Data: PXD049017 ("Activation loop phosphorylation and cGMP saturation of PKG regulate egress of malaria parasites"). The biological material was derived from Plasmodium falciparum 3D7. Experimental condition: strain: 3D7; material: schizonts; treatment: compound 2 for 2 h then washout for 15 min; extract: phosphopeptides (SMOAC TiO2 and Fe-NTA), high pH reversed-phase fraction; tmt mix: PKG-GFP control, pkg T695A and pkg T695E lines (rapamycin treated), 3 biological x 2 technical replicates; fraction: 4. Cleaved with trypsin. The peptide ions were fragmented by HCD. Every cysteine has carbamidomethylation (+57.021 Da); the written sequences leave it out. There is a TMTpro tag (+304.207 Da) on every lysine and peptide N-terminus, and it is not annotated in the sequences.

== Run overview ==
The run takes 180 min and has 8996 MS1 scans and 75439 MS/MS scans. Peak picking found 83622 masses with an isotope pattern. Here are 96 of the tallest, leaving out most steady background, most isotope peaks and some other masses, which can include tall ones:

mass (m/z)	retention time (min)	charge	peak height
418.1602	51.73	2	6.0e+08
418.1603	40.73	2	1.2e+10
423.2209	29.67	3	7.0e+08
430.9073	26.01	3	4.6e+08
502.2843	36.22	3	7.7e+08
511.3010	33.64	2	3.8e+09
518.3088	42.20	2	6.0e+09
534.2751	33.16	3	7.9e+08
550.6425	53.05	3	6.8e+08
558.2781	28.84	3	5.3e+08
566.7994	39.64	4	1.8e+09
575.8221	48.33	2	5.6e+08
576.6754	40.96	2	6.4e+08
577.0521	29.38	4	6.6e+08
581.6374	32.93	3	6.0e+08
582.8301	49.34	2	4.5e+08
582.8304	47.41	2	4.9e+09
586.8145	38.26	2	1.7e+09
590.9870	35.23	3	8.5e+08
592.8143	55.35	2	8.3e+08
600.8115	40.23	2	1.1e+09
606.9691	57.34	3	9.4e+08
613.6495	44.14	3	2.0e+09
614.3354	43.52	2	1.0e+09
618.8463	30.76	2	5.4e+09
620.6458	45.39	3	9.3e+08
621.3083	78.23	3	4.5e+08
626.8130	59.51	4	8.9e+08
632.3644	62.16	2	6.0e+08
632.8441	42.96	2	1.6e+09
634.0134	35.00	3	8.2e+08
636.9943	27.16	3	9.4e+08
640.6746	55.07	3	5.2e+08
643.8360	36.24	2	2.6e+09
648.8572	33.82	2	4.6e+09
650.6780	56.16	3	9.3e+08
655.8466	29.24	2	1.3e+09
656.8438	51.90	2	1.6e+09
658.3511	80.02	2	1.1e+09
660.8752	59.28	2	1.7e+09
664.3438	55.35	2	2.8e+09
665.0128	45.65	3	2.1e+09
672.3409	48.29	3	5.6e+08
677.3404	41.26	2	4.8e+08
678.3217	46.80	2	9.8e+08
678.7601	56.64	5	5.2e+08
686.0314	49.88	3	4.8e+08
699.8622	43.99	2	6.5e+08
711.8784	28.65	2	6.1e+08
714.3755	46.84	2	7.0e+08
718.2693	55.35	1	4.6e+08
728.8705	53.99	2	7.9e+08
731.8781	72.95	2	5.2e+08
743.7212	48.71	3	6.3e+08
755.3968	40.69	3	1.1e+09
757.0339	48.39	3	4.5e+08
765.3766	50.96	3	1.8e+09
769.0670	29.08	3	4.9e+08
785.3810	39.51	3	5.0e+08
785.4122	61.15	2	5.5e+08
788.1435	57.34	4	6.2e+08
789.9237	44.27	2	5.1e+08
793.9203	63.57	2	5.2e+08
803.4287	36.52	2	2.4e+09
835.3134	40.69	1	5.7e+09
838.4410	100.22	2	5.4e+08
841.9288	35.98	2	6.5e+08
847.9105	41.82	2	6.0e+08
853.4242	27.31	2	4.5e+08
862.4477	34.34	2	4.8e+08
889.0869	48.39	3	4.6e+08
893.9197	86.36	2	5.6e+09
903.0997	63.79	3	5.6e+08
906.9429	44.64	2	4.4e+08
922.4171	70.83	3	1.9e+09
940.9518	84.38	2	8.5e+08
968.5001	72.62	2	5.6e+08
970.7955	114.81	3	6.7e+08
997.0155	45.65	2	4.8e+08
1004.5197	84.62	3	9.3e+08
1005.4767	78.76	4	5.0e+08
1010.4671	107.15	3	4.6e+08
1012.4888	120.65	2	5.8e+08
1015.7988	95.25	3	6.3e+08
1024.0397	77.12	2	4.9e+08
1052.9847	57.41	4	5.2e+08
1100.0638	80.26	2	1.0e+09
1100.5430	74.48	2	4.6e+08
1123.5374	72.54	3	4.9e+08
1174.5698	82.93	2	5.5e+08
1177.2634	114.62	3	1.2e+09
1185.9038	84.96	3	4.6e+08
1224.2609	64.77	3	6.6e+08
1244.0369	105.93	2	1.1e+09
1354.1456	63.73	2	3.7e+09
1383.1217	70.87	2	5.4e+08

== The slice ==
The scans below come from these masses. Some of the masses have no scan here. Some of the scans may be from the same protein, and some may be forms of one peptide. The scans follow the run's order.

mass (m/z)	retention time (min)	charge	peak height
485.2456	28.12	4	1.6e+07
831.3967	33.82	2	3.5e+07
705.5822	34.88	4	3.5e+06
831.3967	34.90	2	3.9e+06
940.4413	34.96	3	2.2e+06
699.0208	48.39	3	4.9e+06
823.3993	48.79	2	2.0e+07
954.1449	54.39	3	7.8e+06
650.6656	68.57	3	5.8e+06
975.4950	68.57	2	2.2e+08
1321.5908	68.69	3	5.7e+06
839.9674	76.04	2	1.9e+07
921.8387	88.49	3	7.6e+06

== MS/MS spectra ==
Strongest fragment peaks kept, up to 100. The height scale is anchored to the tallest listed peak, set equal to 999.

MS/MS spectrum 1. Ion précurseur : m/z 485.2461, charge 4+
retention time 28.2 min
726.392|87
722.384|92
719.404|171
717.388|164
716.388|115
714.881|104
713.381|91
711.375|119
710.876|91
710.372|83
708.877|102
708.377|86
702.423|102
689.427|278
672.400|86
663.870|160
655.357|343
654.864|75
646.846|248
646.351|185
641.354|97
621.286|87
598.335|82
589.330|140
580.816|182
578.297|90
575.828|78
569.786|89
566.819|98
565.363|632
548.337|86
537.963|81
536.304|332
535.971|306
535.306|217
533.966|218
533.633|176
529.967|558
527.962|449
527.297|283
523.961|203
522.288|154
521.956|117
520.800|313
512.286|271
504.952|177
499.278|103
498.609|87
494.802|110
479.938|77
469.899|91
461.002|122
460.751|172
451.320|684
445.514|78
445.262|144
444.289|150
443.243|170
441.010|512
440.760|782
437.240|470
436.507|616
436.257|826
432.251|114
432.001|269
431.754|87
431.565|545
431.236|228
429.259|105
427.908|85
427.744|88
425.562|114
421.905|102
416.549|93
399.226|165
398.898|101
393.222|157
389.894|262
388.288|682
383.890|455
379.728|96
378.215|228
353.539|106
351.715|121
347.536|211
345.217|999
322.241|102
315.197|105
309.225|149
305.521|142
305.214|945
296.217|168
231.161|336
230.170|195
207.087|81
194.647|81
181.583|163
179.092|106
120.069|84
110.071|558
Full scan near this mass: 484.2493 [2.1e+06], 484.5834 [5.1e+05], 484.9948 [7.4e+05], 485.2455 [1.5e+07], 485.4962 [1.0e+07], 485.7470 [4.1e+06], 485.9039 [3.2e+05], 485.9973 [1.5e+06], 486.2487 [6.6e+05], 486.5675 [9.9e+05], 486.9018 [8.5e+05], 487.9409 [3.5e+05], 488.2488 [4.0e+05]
Fragment annotation:
- imm(H), 110.071
- b(1)^2, 231.161
- tag ion, 305.214
- b(3)^2, 345.217
- y(3)^2, 351.715
- b(4)-H3PO4^2, 379.728
- y(1), 451.320
- parent-H3PO4^4, 460.751
- parent-H3PO4^4 isotope, 461.002
- y(2)-NH3, 548.337
- y(2), 565.363
- b(7)-H3PO4^2, 569.786
- b(3)-NH3, 672.400
- b(3), 689.427
- y(3), 702.423
First choice: RIDS(ph)RGS(ph)HNK
Estimated confidence: firm

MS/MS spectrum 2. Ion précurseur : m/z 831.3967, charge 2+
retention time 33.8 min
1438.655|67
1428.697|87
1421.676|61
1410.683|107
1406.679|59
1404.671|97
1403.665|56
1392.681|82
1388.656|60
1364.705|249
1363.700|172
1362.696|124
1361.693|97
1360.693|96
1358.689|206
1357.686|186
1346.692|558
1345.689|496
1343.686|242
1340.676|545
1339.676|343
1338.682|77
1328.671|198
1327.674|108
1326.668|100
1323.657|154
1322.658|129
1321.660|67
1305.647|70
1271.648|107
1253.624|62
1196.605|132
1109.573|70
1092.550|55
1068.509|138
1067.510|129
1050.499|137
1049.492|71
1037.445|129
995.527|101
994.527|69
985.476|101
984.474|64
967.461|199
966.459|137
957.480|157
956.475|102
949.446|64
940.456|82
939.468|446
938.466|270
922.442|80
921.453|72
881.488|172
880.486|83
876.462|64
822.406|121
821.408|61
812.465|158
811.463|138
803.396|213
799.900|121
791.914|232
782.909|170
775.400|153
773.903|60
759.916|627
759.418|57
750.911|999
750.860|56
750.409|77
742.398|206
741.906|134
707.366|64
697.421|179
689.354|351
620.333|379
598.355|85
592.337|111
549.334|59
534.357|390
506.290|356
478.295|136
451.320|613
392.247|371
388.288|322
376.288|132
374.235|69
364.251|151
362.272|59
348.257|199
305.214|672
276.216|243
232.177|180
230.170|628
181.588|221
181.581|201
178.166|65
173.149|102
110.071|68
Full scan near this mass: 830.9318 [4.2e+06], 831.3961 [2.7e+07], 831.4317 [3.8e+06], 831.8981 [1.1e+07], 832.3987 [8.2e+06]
Fragment annotation:
- tag ion, 305.214
- a(1), 364.251
- b(1), 392.247
- y(1), 451.320
- a(2), 478.295
- b(2), 506.290
- y(2)-CH4SO, 534.357
- a(3), 592.337
- y(2), 598.355
- b(3), 620.333
- b(4)-H2O, 689.354
- b(4), 707.366
- b(5)-H2O, 803.396
- b(5), 821.408
First choice: SNNSNY(ph)M(ox)K
Estimated confidence: fair
Other candidates: SNNS(ph)NYM(ox)K (speculative)

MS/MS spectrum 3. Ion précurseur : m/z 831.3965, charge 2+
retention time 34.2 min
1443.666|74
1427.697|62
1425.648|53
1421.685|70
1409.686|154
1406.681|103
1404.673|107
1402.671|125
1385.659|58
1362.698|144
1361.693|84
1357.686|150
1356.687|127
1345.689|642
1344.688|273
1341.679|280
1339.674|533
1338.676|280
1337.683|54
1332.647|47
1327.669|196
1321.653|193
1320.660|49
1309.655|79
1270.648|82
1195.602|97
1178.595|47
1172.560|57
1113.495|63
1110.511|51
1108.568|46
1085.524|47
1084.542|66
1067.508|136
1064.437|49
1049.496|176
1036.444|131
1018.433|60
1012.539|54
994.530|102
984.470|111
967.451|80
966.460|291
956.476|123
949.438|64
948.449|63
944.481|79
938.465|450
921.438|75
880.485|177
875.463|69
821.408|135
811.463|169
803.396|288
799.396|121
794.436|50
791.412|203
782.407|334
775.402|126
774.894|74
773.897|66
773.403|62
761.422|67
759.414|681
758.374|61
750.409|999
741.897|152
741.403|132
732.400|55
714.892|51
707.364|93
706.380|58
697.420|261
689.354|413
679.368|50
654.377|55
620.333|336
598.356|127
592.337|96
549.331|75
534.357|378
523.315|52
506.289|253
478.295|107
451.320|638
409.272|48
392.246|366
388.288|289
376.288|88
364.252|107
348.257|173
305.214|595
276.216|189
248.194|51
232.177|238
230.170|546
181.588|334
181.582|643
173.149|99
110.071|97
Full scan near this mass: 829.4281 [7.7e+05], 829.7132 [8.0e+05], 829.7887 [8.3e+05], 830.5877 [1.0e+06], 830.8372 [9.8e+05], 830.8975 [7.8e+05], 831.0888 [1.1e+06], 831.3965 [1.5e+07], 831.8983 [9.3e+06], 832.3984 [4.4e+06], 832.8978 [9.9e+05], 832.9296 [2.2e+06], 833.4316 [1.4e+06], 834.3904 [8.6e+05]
Fragment annotation:
- tag ion, 305.214
- a(1), 364.252
- b(1), 392.246
- y(1), 451.320
- a(2), 478.295
- b(2), 506.289
- y(2)-CH4SO, 534.357
- a(3), 592.337
- y(2), 598.356
- b(3), 620.333
- b(4)-H3PO4, 689.354
- y(3)-CH4SO, 697.420
- y(3), 761.422
- parent-H3PO4^2, 782.407
- parent-CH4SO^2, 799.396
- b(5)-H3PO4, 803.396
- y(4)-CH4SO, 811.463
- y(4), 875.463
- y(5)-H3PO4, 944.481
- b(6)-H3PO4, 966.460
- a(6), 1036.444
- b(6), 1064.437
- b(7)-H3PO4, 1113.495
- y(7)-H3PO4, 1172.560
First choice: SNNS(ph)NYM(ox)K
Estimated confidence: firm

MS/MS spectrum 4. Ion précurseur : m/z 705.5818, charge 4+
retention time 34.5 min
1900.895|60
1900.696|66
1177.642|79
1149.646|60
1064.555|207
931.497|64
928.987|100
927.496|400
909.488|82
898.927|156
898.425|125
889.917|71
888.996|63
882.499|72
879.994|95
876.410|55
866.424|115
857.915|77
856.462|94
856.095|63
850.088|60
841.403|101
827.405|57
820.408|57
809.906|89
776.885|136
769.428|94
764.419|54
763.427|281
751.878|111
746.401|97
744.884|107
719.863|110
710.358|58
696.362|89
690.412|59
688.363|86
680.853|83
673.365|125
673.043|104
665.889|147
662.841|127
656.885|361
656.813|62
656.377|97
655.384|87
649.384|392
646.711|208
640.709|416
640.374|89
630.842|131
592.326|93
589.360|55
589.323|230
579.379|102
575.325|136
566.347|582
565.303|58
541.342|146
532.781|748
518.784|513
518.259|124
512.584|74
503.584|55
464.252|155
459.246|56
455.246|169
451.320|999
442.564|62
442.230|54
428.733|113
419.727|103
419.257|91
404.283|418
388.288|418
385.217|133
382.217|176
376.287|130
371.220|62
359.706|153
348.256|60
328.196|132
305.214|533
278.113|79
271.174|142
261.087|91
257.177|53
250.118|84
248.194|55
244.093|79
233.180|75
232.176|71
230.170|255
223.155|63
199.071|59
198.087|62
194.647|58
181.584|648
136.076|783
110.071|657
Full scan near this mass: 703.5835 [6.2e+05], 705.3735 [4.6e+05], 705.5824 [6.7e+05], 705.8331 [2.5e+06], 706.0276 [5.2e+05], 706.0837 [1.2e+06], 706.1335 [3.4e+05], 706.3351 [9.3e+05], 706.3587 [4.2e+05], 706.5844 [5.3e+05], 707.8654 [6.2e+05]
Fragment annotation:
- imm(H), 110.071
- imm(Y), 136.076
- int(NE), 244.093
- int(NY-CO), 250.118
- b(2)^2, 271.174
- int(NY), 278.113
- tag ion, 305.214
- b(3)^2, 328.196
- a(1), 376.287
- y(4)-H3PO4^2, 382.217
- b(4)^2, 385.217
- b(1), 404.283
- b(5)-H2O^2, 419.727
- b(5)^2, 428.733
- b(9)^3, 442.230
- b(9)^3 isotope, 442.564
- y(1), 451.320
- b(6)-H2O^2, 455.246
- b(6)^2, 464.252
- b(11)^3, 518.259
- b(7)^2, 532.781
- b(2), 541.342
- y(2), 566.347
- b(8)^2, 589.323
- y(3)-H3PO4, 649.384
- b(3), 655.384
- b(9)^2, 662.841
- b(10)^2, 719.863
- y(4)-H3PO4, 763.427
- b(4), 769.428
- b(11)^2, 776.885
- b(12)^2, 841.403
- b(5), 856.462
- b(13)-NH3^2, 889.917
- b(13)^2, 898.425
- b(13)^2 isotope, 898.927
- b(6)-H2O, 909.488
- b(6), 927.496
- b(7), 1064.555
- a(8), 1149.646
- b(8), 1177.642
First choice: VHNNSAHIM(ox)NNENYNT(ph)DK
Estimated confidence: firm

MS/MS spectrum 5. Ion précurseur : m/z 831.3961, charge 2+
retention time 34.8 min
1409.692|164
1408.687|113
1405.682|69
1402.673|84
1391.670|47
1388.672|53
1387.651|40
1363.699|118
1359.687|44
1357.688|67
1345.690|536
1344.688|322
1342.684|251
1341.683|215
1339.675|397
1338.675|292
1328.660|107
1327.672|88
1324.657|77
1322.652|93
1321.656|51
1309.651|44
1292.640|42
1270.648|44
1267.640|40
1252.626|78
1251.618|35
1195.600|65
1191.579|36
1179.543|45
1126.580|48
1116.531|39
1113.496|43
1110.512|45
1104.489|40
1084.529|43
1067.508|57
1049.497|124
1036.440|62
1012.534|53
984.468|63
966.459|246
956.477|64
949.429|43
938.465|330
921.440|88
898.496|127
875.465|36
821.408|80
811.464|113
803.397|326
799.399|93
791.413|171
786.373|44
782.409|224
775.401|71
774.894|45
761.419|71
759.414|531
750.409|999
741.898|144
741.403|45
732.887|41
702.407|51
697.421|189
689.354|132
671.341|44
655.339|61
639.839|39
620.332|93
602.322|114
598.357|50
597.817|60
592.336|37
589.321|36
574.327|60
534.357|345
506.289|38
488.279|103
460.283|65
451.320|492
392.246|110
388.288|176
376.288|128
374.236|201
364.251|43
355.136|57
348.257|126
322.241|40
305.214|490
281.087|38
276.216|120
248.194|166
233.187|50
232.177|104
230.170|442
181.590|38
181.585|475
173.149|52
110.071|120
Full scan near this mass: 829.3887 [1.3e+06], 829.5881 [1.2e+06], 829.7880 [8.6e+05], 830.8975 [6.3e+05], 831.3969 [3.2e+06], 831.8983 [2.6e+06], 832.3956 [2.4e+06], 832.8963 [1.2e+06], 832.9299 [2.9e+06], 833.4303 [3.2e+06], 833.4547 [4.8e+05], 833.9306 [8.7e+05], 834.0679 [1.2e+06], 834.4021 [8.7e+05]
Same precursor as scan 3. Recurring here: scan 3's b(1), b(2), b(3), y(1), y(2), y(3) and y(4).
Fragment annotation:
- tag ion, 305.214
- a(1), 364.251
- b(1), 392.246
- y(1), 451.320
- b(2)-H2O, 488.279
- b(2), 506.289
- y(2)-CH4SO, 534.357
- a(3), 592.336
- y(2), 598.357
- b(3)-H2O, 602.322
- b(3), 620.332
- b(4)-H3PO4, 689.354
- y(3)-CH4SO, 697.421
- y(3), 761.419
- parent-H3PO4^2, 782.409
- parent-CH4SO^2, 799.399
- b(5)-H3PO4, 803.397
- y(4)-CH4SO, 811.464
- y(4), 875.465
- b(6)-H3PO4, 966.459
- b(7)-H3PO4, 1113.496
First choice: SNNS(ph)NYM(ox)K
Estimated confidence: firm

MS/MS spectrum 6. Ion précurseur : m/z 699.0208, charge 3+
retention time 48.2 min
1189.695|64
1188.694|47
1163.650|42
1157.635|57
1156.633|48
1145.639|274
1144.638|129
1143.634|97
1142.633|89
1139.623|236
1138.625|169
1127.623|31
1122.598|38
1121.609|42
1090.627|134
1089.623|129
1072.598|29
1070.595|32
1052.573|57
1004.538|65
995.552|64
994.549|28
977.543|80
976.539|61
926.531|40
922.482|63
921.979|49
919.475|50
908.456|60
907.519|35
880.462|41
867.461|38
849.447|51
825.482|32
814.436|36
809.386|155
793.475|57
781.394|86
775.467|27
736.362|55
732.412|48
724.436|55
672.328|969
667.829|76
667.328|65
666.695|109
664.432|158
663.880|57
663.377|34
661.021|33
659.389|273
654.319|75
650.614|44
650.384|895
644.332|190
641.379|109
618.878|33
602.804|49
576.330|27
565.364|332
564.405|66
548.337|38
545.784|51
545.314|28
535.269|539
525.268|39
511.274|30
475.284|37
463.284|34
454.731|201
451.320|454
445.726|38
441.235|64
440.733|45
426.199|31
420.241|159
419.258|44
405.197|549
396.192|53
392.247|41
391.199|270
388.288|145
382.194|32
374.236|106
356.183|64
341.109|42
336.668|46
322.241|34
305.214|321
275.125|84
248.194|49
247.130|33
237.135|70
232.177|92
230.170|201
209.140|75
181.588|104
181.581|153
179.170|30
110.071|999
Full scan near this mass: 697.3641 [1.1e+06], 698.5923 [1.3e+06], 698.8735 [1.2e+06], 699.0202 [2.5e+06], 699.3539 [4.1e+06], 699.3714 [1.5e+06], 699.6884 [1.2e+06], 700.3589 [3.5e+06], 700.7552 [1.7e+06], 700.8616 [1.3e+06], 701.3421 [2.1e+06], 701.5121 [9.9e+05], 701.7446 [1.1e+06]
Fragment annotation:
- imm(H), 110.071
- int(HV-CO), 209.140
- int(HV), 237.135
- int(HH-CO), 247.130
- int(HH), 275.125
- tag ion, 305.214
- b(3)^2, 336.668
- a(1), 392.247
- b(4)-H2O^2, 396.192
- b(4)^2, 405.197
- b(1), 420.241
- b(5)-H2O^2, 445.726
- y(1), 451.320
- b(5)^2, 454.731
- b(6)^2, 511.274
- b(2), 535.269
- y(7)-H3PO4^2, 545.314
- b(7)-H3PO4^2, 545.784
- y(2)-NH3, 548.337
- y(2), 565.364
- b(8)-H3PO4^2, 602.804
- a(3), 644.332
- b(3)-H2O, 654.319
- y(9)-H3PO4^2, 663.377
- y(3), 664.432
- b(9)-H3PO4^2, 667.328
- b(9)-H3PO4^2 isotope, 667.829
- b(3), 672.328
- y(4)-H2O, 775.467
- a(4), 781.394
- y(4), 793.475
- b(4), 809.386
- a(5), 880.462
- y(5), 907.519
- b(5), 908.456
- y(6)-H3PO4, 976.539
- y(7)-H3PO4, 1089.623
- y(7)-H3PO4 isotope, 1090.627
- y(8)-H3PO4, 1188.694
- y(8)-H3PO4 isotope, 1189.695
First choice: DDHHVIS(ph)NEVNK
Estimated confidence: firm

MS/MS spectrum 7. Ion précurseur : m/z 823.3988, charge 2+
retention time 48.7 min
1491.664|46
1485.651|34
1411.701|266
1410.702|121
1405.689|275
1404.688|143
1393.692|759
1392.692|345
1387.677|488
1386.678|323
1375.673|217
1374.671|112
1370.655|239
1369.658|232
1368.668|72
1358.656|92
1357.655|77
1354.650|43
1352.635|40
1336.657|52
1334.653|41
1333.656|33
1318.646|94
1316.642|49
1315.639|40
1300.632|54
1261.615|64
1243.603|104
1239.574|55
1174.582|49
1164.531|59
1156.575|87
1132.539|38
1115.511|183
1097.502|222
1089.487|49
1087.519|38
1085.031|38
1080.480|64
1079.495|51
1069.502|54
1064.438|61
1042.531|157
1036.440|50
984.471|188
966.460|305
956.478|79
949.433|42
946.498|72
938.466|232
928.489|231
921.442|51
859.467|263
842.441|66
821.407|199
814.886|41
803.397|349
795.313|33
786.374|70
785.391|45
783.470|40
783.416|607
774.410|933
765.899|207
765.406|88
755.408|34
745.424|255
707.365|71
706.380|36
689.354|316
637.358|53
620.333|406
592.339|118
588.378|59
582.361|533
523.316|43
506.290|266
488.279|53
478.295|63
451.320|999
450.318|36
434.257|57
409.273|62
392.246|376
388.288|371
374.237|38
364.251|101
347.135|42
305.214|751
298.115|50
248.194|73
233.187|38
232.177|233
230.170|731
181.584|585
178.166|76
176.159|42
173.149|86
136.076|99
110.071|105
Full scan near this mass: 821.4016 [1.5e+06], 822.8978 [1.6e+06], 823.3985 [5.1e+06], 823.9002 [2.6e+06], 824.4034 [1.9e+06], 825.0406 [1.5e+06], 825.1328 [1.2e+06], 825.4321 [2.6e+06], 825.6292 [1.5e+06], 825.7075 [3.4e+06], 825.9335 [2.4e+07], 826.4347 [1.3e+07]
Compared with scan 5, this peptide measures about 15.99 Da lighter. The peaks in common include that scan's b(1), b(2), b(3) and y(1). Shifted by that mass: that scan's y(2) to 582.361, y(3) to 745.424, y(4) to 859.467.
Fragment annotation:
- imm(Y), 136.076
- tag ion, 305.214
- a(1), 364.251
- b(1), 392.246
- y(1), 451.320
- a(2), 478.295
- b(2)-H2O, 488.279
- b(2), 506.290
- y(2), 582.361
- a(3), 592.339
- b(3), 620.333
- b(4)-H3PO4, 689.354
- y(3), 745.424
- parent-H3PO4^2, 774.410
- b(5)-H3PO4, 803.397
- parent-NH3^2, 814.886
- y(4)-NH3, 842.441
- y(4), 859.467
- y(5)-H3PO4, 928.489
- b(6)-H3PO4, 966.460
- a(6), 1036.440
- y(6)-H3PO4, 1042.531
- b(6), 1064.438
- b(7)-H3PO4, 1097.502
- y(7)-H3PO4, 1156.575
First choice: SNNS(ph)NYMK
Estimated confidence: firm

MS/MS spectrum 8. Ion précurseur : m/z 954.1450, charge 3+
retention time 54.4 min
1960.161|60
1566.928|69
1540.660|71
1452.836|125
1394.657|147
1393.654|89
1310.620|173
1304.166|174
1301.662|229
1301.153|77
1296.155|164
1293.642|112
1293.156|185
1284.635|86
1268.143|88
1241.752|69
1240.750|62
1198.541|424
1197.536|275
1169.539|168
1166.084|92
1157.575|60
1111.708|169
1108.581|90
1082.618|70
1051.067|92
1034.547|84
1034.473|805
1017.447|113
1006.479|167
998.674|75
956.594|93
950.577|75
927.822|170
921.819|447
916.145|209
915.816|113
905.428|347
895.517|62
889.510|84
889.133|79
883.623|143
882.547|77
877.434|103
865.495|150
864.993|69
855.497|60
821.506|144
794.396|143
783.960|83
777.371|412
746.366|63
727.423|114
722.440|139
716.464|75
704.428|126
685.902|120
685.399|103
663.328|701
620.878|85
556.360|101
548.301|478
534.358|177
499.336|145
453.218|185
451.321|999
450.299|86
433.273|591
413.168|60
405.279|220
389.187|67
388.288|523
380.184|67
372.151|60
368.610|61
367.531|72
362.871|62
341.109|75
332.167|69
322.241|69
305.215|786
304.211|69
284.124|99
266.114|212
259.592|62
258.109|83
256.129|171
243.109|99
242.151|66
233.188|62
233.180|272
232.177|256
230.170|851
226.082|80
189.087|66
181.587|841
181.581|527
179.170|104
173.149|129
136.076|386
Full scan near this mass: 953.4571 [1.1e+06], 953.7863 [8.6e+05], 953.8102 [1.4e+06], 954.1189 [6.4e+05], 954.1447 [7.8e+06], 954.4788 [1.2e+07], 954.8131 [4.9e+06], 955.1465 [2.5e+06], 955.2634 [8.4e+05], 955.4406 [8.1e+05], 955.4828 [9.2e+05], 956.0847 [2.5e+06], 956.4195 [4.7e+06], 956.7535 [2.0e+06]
Fragment annotation:
- imm(Y), 136.076
- tag ion, 305.215
- int(NQE), 372.151
- a(1), 405.279
- b(1), 433.273
- y(1), 451.321
- y(3)^2, 499.336
- b(2), 548.301
- y(4)^2, 556.360
- y(5)^2, 620.878
- b(3), 663.328
- y(6)^2, 685.399
- y(6)^2 isotope, 685.902
- b(4), 777.371
- y(9)-H3PO4^2, 864.993
- a(5), 877.434
- y(2), 883.623
- b(5), 905.428
- a(6), 1006.479
- b(6)-NH3, 1017.447
- b(6), 1034.473
- y(4), 1111.708
- a(7), 1169.539
- b(7), 1197.536
- y(5), 1240.750
- y(5) isotope, 1241.752
- b(8), 1310.620
- b(9)-H3PO4, 1393.654
- b(9)-H3PO4 isotope, 1394.657
- y(7)-H3PO4, 1452.836
First choice: QDDNQEYIT(ph)EENNKK
Estimated confidence: firm

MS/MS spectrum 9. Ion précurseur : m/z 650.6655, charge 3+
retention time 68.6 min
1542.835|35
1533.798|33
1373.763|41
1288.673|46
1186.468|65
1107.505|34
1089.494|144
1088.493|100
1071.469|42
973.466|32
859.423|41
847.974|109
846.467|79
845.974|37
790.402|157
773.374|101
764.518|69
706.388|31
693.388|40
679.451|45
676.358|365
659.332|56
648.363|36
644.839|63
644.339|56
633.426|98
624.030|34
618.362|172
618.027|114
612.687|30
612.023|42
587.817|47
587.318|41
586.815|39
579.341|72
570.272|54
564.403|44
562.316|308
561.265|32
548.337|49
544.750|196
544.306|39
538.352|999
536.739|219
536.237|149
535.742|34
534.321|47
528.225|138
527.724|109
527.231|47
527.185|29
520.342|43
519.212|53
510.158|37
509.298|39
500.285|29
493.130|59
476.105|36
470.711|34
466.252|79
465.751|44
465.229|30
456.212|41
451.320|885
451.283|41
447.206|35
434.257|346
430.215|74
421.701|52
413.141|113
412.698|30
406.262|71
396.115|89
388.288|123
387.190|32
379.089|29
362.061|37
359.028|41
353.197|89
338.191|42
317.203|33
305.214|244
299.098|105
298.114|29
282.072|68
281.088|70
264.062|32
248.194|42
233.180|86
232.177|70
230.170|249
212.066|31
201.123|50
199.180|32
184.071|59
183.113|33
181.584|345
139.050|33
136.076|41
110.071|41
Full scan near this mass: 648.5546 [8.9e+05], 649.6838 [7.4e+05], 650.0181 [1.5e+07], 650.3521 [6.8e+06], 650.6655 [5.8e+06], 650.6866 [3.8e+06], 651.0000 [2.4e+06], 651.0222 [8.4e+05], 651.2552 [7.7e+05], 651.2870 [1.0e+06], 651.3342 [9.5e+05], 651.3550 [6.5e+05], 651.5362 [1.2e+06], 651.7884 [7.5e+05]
Fragment annotation:
- int(LS-H2O), 183.113
- int(LS), 201.123
- tag ion, 305.214
- a(1), 406.262
- b(1), 434.257
- y(1), 451.320
- int(S(ph)NDI), 510.158
- y(2)-H2O, 520.342
- a(2), 534.321
- y(2), 538.352
- b(2)-H2O, 544.306
- b(2), 562.316
- y(3)-H2O, 633.426
- a(3), 648.363
- b(3)-NH3, 659.332
- b(3), 676.358
- y(4), 764.518
- b(4)-NH3, 773.374
- b(4), 790.402
- b(5)-H3PO4, 859.423
- b(6)-H3PO4, 973.466
- b(7)-H3PO4, 1088.493
- b(7), 1186.468
First choice: EQNNS(ph)NDILSK
Estimated confidence: firm

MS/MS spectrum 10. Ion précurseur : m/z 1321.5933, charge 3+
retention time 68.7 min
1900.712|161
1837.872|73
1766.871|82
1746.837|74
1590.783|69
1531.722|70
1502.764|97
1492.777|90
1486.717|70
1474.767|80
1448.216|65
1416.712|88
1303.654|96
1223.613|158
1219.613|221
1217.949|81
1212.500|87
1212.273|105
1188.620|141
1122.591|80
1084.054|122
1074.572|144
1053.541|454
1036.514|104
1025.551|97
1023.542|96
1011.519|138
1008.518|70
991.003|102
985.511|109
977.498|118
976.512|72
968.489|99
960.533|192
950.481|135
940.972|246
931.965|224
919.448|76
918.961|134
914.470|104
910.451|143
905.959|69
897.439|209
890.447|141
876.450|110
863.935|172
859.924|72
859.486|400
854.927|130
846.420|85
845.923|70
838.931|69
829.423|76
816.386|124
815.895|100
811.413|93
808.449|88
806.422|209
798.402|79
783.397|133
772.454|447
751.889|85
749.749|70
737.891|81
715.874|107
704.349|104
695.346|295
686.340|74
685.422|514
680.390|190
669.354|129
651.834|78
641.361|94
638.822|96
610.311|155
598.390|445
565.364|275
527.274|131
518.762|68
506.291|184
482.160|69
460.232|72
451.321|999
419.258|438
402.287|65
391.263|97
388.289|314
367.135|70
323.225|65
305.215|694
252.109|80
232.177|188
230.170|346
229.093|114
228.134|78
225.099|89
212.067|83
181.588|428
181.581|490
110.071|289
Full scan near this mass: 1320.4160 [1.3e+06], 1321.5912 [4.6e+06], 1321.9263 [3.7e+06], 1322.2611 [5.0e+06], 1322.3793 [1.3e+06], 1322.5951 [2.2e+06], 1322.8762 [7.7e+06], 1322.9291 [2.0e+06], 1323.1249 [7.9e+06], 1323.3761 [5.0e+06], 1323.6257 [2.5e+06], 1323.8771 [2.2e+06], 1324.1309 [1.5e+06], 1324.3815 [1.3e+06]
Fragment annotation:
- imm(H), 110.071
- int(GGN), 229.093
- tag ion, 305.215
- a(1), 391.263
- b(1), 419.258
- y(1), 451.321
- b(2), 506.291
- b(6)-NH3^2, 518.762
- b(6)^2, 527.274
- y(2), 598.390
- b(8)-H3PO4^2, 610.311
- a(3), 641.361
- y(9)^2, 651.834
- b(3), 669.354
- y(3), 685.422
- y(4), 772.454
- b(4), 783.397
- y(5), 859.486
- b(5), 897.439
- y(6), 960.533
- a(6), 1025.551
- b(6)-NH3, 1036.514
- b(6), 1053.541
- y(7), 1074.572
- y(8), 1188.620
- b(8)-H3PO4, 1219.613
- y(11), 1416.712
- y(12)-NH3, 1486.717
- y(13), 1590.783
First choice: NSYNNRPS(ph)TS(ph)IHS(ph)ATVVSSGGNNNTSSSFK
Estimated confidence: tentative
Other candidates: NSYNNRPS(ph)TS(ph)IHSAT(ph)VVSSGGNNNTSSSFK (speculative); NSYNNRPS(ph)T(ph)SIHS(ph)ATVVSSGGNNNTSSSFK (speculative); NSYNNRPS(ph)T(ph)S(ph)IHSATVVSSGGNNNTSSSFK (speculative)

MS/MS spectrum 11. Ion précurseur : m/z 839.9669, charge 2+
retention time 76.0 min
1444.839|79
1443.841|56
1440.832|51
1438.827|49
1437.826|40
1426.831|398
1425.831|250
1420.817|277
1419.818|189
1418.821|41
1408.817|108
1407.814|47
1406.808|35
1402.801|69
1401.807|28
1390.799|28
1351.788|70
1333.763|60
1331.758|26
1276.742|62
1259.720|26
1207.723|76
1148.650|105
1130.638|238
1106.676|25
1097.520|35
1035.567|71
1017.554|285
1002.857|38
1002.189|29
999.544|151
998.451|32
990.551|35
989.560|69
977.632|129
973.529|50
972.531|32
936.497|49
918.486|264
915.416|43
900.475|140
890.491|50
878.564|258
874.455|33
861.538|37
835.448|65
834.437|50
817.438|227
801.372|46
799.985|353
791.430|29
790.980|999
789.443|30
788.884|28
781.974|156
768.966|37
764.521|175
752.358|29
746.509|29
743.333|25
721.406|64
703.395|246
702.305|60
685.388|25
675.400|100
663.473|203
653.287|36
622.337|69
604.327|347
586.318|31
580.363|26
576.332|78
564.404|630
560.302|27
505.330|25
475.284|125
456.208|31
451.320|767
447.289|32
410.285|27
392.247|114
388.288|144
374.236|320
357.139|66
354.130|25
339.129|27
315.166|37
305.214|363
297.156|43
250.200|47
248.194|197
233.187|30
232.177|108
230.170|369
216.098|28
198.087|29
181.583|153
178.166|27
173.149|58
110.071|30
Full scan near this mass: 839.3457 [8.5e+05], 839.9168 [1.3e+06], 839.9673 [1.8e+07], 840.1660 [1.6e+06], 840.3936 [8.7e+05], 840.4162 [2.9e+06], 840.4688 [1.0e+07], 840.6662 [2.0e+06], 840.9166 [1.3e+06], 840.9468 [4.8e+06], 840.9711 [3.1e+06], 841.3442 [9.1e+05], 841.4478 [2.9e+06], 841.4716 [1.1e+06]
Fragment annotation:
- int(NT-H2O), 198.087
- int(NT), 216.098
- int(VNT-H2O), 297.156
- tag ion, 305.214
- int(VNT), 315.166
- y(1), 451.320
- b(2)-H3PO4, 475.284
- y(2), 564.404
- b(3)-H3PO4, 604.327
- y(3), 663.473
- b(3), 702.305
- b(4)-H3PO4, 703.395
- y(4)-H2O, 746.509
- y(4), 764.521
- parent-H3PO4^2, 790.980
- b(4), 801.372
- b(5)-H3PO4, 817.438
- y(5)-NH3, 861.538
- y(5), 878.564
- b(5), 915.416
- b(6)-H3PO4, 918.486
- y(6), 977.632
- b(6)-H2O, 998.451
- b(7)-H3PO4, 1017.554
- b(7)-H2O, 1097.520
- y(7), 1106.676
- b(8)-H3PO4, 1130.638
- y(8), 1207.723
First choice: S(ph)TEVNTVLK
Estimated confidence: fair
Other candidates: ST(ph)EVNTVLK (speculative)

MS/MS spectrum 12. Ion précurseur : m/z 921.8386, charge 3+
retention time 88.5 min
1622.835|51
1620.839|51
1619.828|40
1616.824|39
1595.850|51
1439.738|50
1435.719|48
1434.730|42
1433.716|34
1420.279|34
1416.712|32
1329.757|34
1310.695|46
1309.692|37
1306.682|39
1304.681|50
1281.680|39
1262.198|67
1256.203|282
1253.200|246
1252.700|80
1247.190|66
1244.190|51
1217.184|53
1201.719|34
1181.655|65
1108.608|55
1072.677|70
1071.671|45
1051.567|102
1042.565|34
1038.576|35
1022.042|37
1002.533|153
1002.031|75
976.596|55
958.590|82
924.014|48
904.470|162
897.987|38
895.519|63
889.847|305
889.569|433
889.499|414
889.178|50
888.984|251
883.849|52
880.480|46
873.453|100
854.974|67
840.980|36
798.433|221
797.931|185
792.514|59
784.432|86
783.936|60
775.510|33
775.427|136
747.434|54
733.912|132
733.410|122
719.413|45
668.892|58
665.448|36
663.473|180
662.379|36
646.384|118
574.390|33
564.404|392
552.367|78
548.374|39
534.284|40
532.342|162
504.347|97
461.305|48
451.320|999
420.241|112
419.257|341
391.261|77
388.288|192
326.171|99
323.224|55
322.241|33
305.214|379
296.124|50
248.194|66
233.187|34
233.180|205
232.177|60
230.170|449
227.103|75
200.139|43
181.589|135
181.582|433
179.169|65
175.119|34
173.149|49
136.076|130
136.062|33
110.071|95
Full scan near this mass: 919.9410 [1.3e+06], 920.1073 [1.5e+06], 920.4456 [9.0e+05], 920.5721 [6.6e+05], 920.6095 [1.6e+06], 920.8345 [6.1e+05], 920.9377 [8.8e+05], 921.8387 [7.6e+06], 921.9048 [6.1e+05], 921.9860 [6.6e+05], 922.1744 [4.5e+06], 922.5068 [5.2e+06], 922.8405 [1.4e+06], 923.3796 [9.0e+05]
Fragment annotation:
- tag ion, 305.214
- int(PEV), 326.171
- a(1), 391.261
- b(1), 419.257
- y(1), 451.320
- a(2), 504.347
- b(2), 532.342
- y(2), 564.404
- b(3), 646.384
- y(3), 663.473
- b(6)^2, 668.892
- b(7)^2, 733.410
- b(7)^2 isotope, 733.912
- a(4), 747.434
- b(4), 775.427
- y(4), 792.514
- b(8)^2, 797.931
- b(8)^2 isotope, 798.433
- b(10)-H3PO4^2, 888.984
- parent-H3PO4^3, 889.178
- y(5), 889.569
- b(5), 904.470
- y(6)-H3PO4, 958.590
- b(12)-H3PO4^2, 1002.031
- b(12)-H3PO4^2 isotope, 1002.533
- b(13)-H3PO4^2, 1051.567
- y(7)-H3PO4, 1071.671
- y(9)-H3PO4, 1329.757
First choice: NINEEKEELS(ph)PEVIK
Estimated confidence: firm

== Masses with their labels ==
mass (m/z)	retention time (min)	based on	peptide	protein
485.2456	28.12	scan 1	RIDS(ph)RGS(ph)HNK	NTF2 domain-containing protein (Q8ILL5)
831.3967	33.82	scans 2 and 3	SNNS(ph)NYM(ox)K	NTF2 domain-containing protein (Q8ILL5)
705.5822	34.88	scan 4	VHNNSAHIM(ox)NNENYNT(ph)DK	NTF2 domain-containing protein (Q8ILL5)
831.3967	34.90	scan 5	SNNS(ph)NYM(ox)K	NTF2 domain-containing protein (Q8ILL5)
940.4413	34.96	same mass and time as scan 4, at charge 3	VHNNSAHIM(ox)NNENYNT(ph)DK	NTF2 domain-containing protein (Q8ILL5)
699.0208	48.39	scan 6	DDHHVIS(ph)NEVNK	NTF2 domain-containing protein (Q8ILL5)
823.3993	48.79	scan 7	SNNS(ph)NYMK	NTF2 domain-containing protein (Q8ILL5)
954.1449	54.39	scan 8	QDDNQEYIT(ph)EENNKK	NTF2 domain-containing protein (Q8ILL5)
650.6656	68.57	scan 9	EQNNS(ph)NDILSK	NTF2 domain-containing protein (Q8ILL5)
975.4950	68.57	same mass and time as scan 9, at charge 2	EQNNS(ph)NDILSK	NTF2 domain-containing protein (Q8ILL5)
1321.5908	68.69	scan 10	NSYNNRPS(ph)TS(ph)IHS(ph)ATVVSSGGNNNTSSSFK (site uncertain)	NTF2 domain-containing protein (Q8ILL5)
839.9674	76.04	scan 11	S(ph)TEVNTVLK (site uncertain)	NTF2 domain-containing protein (Q8ILL5)
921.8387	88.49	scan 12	NINEEKEELS(ph)PEVIK	NTF2 domain-containing protein (Q8ILL5)

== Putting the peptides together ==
- Scans 1, 2, 3, 4, 5, 6, 7, 8, 9, 10, 11 and 12: 9 peptides of NTF2 domain-containing protein (PF3D7_1423700, Q8ILL5). These scans cover residues 550-567, 683-700, 1095-1106, 1112-1126, 1234-1242, 1244-1254, 1345-1359 and 1520-1549 of its 1558 residues.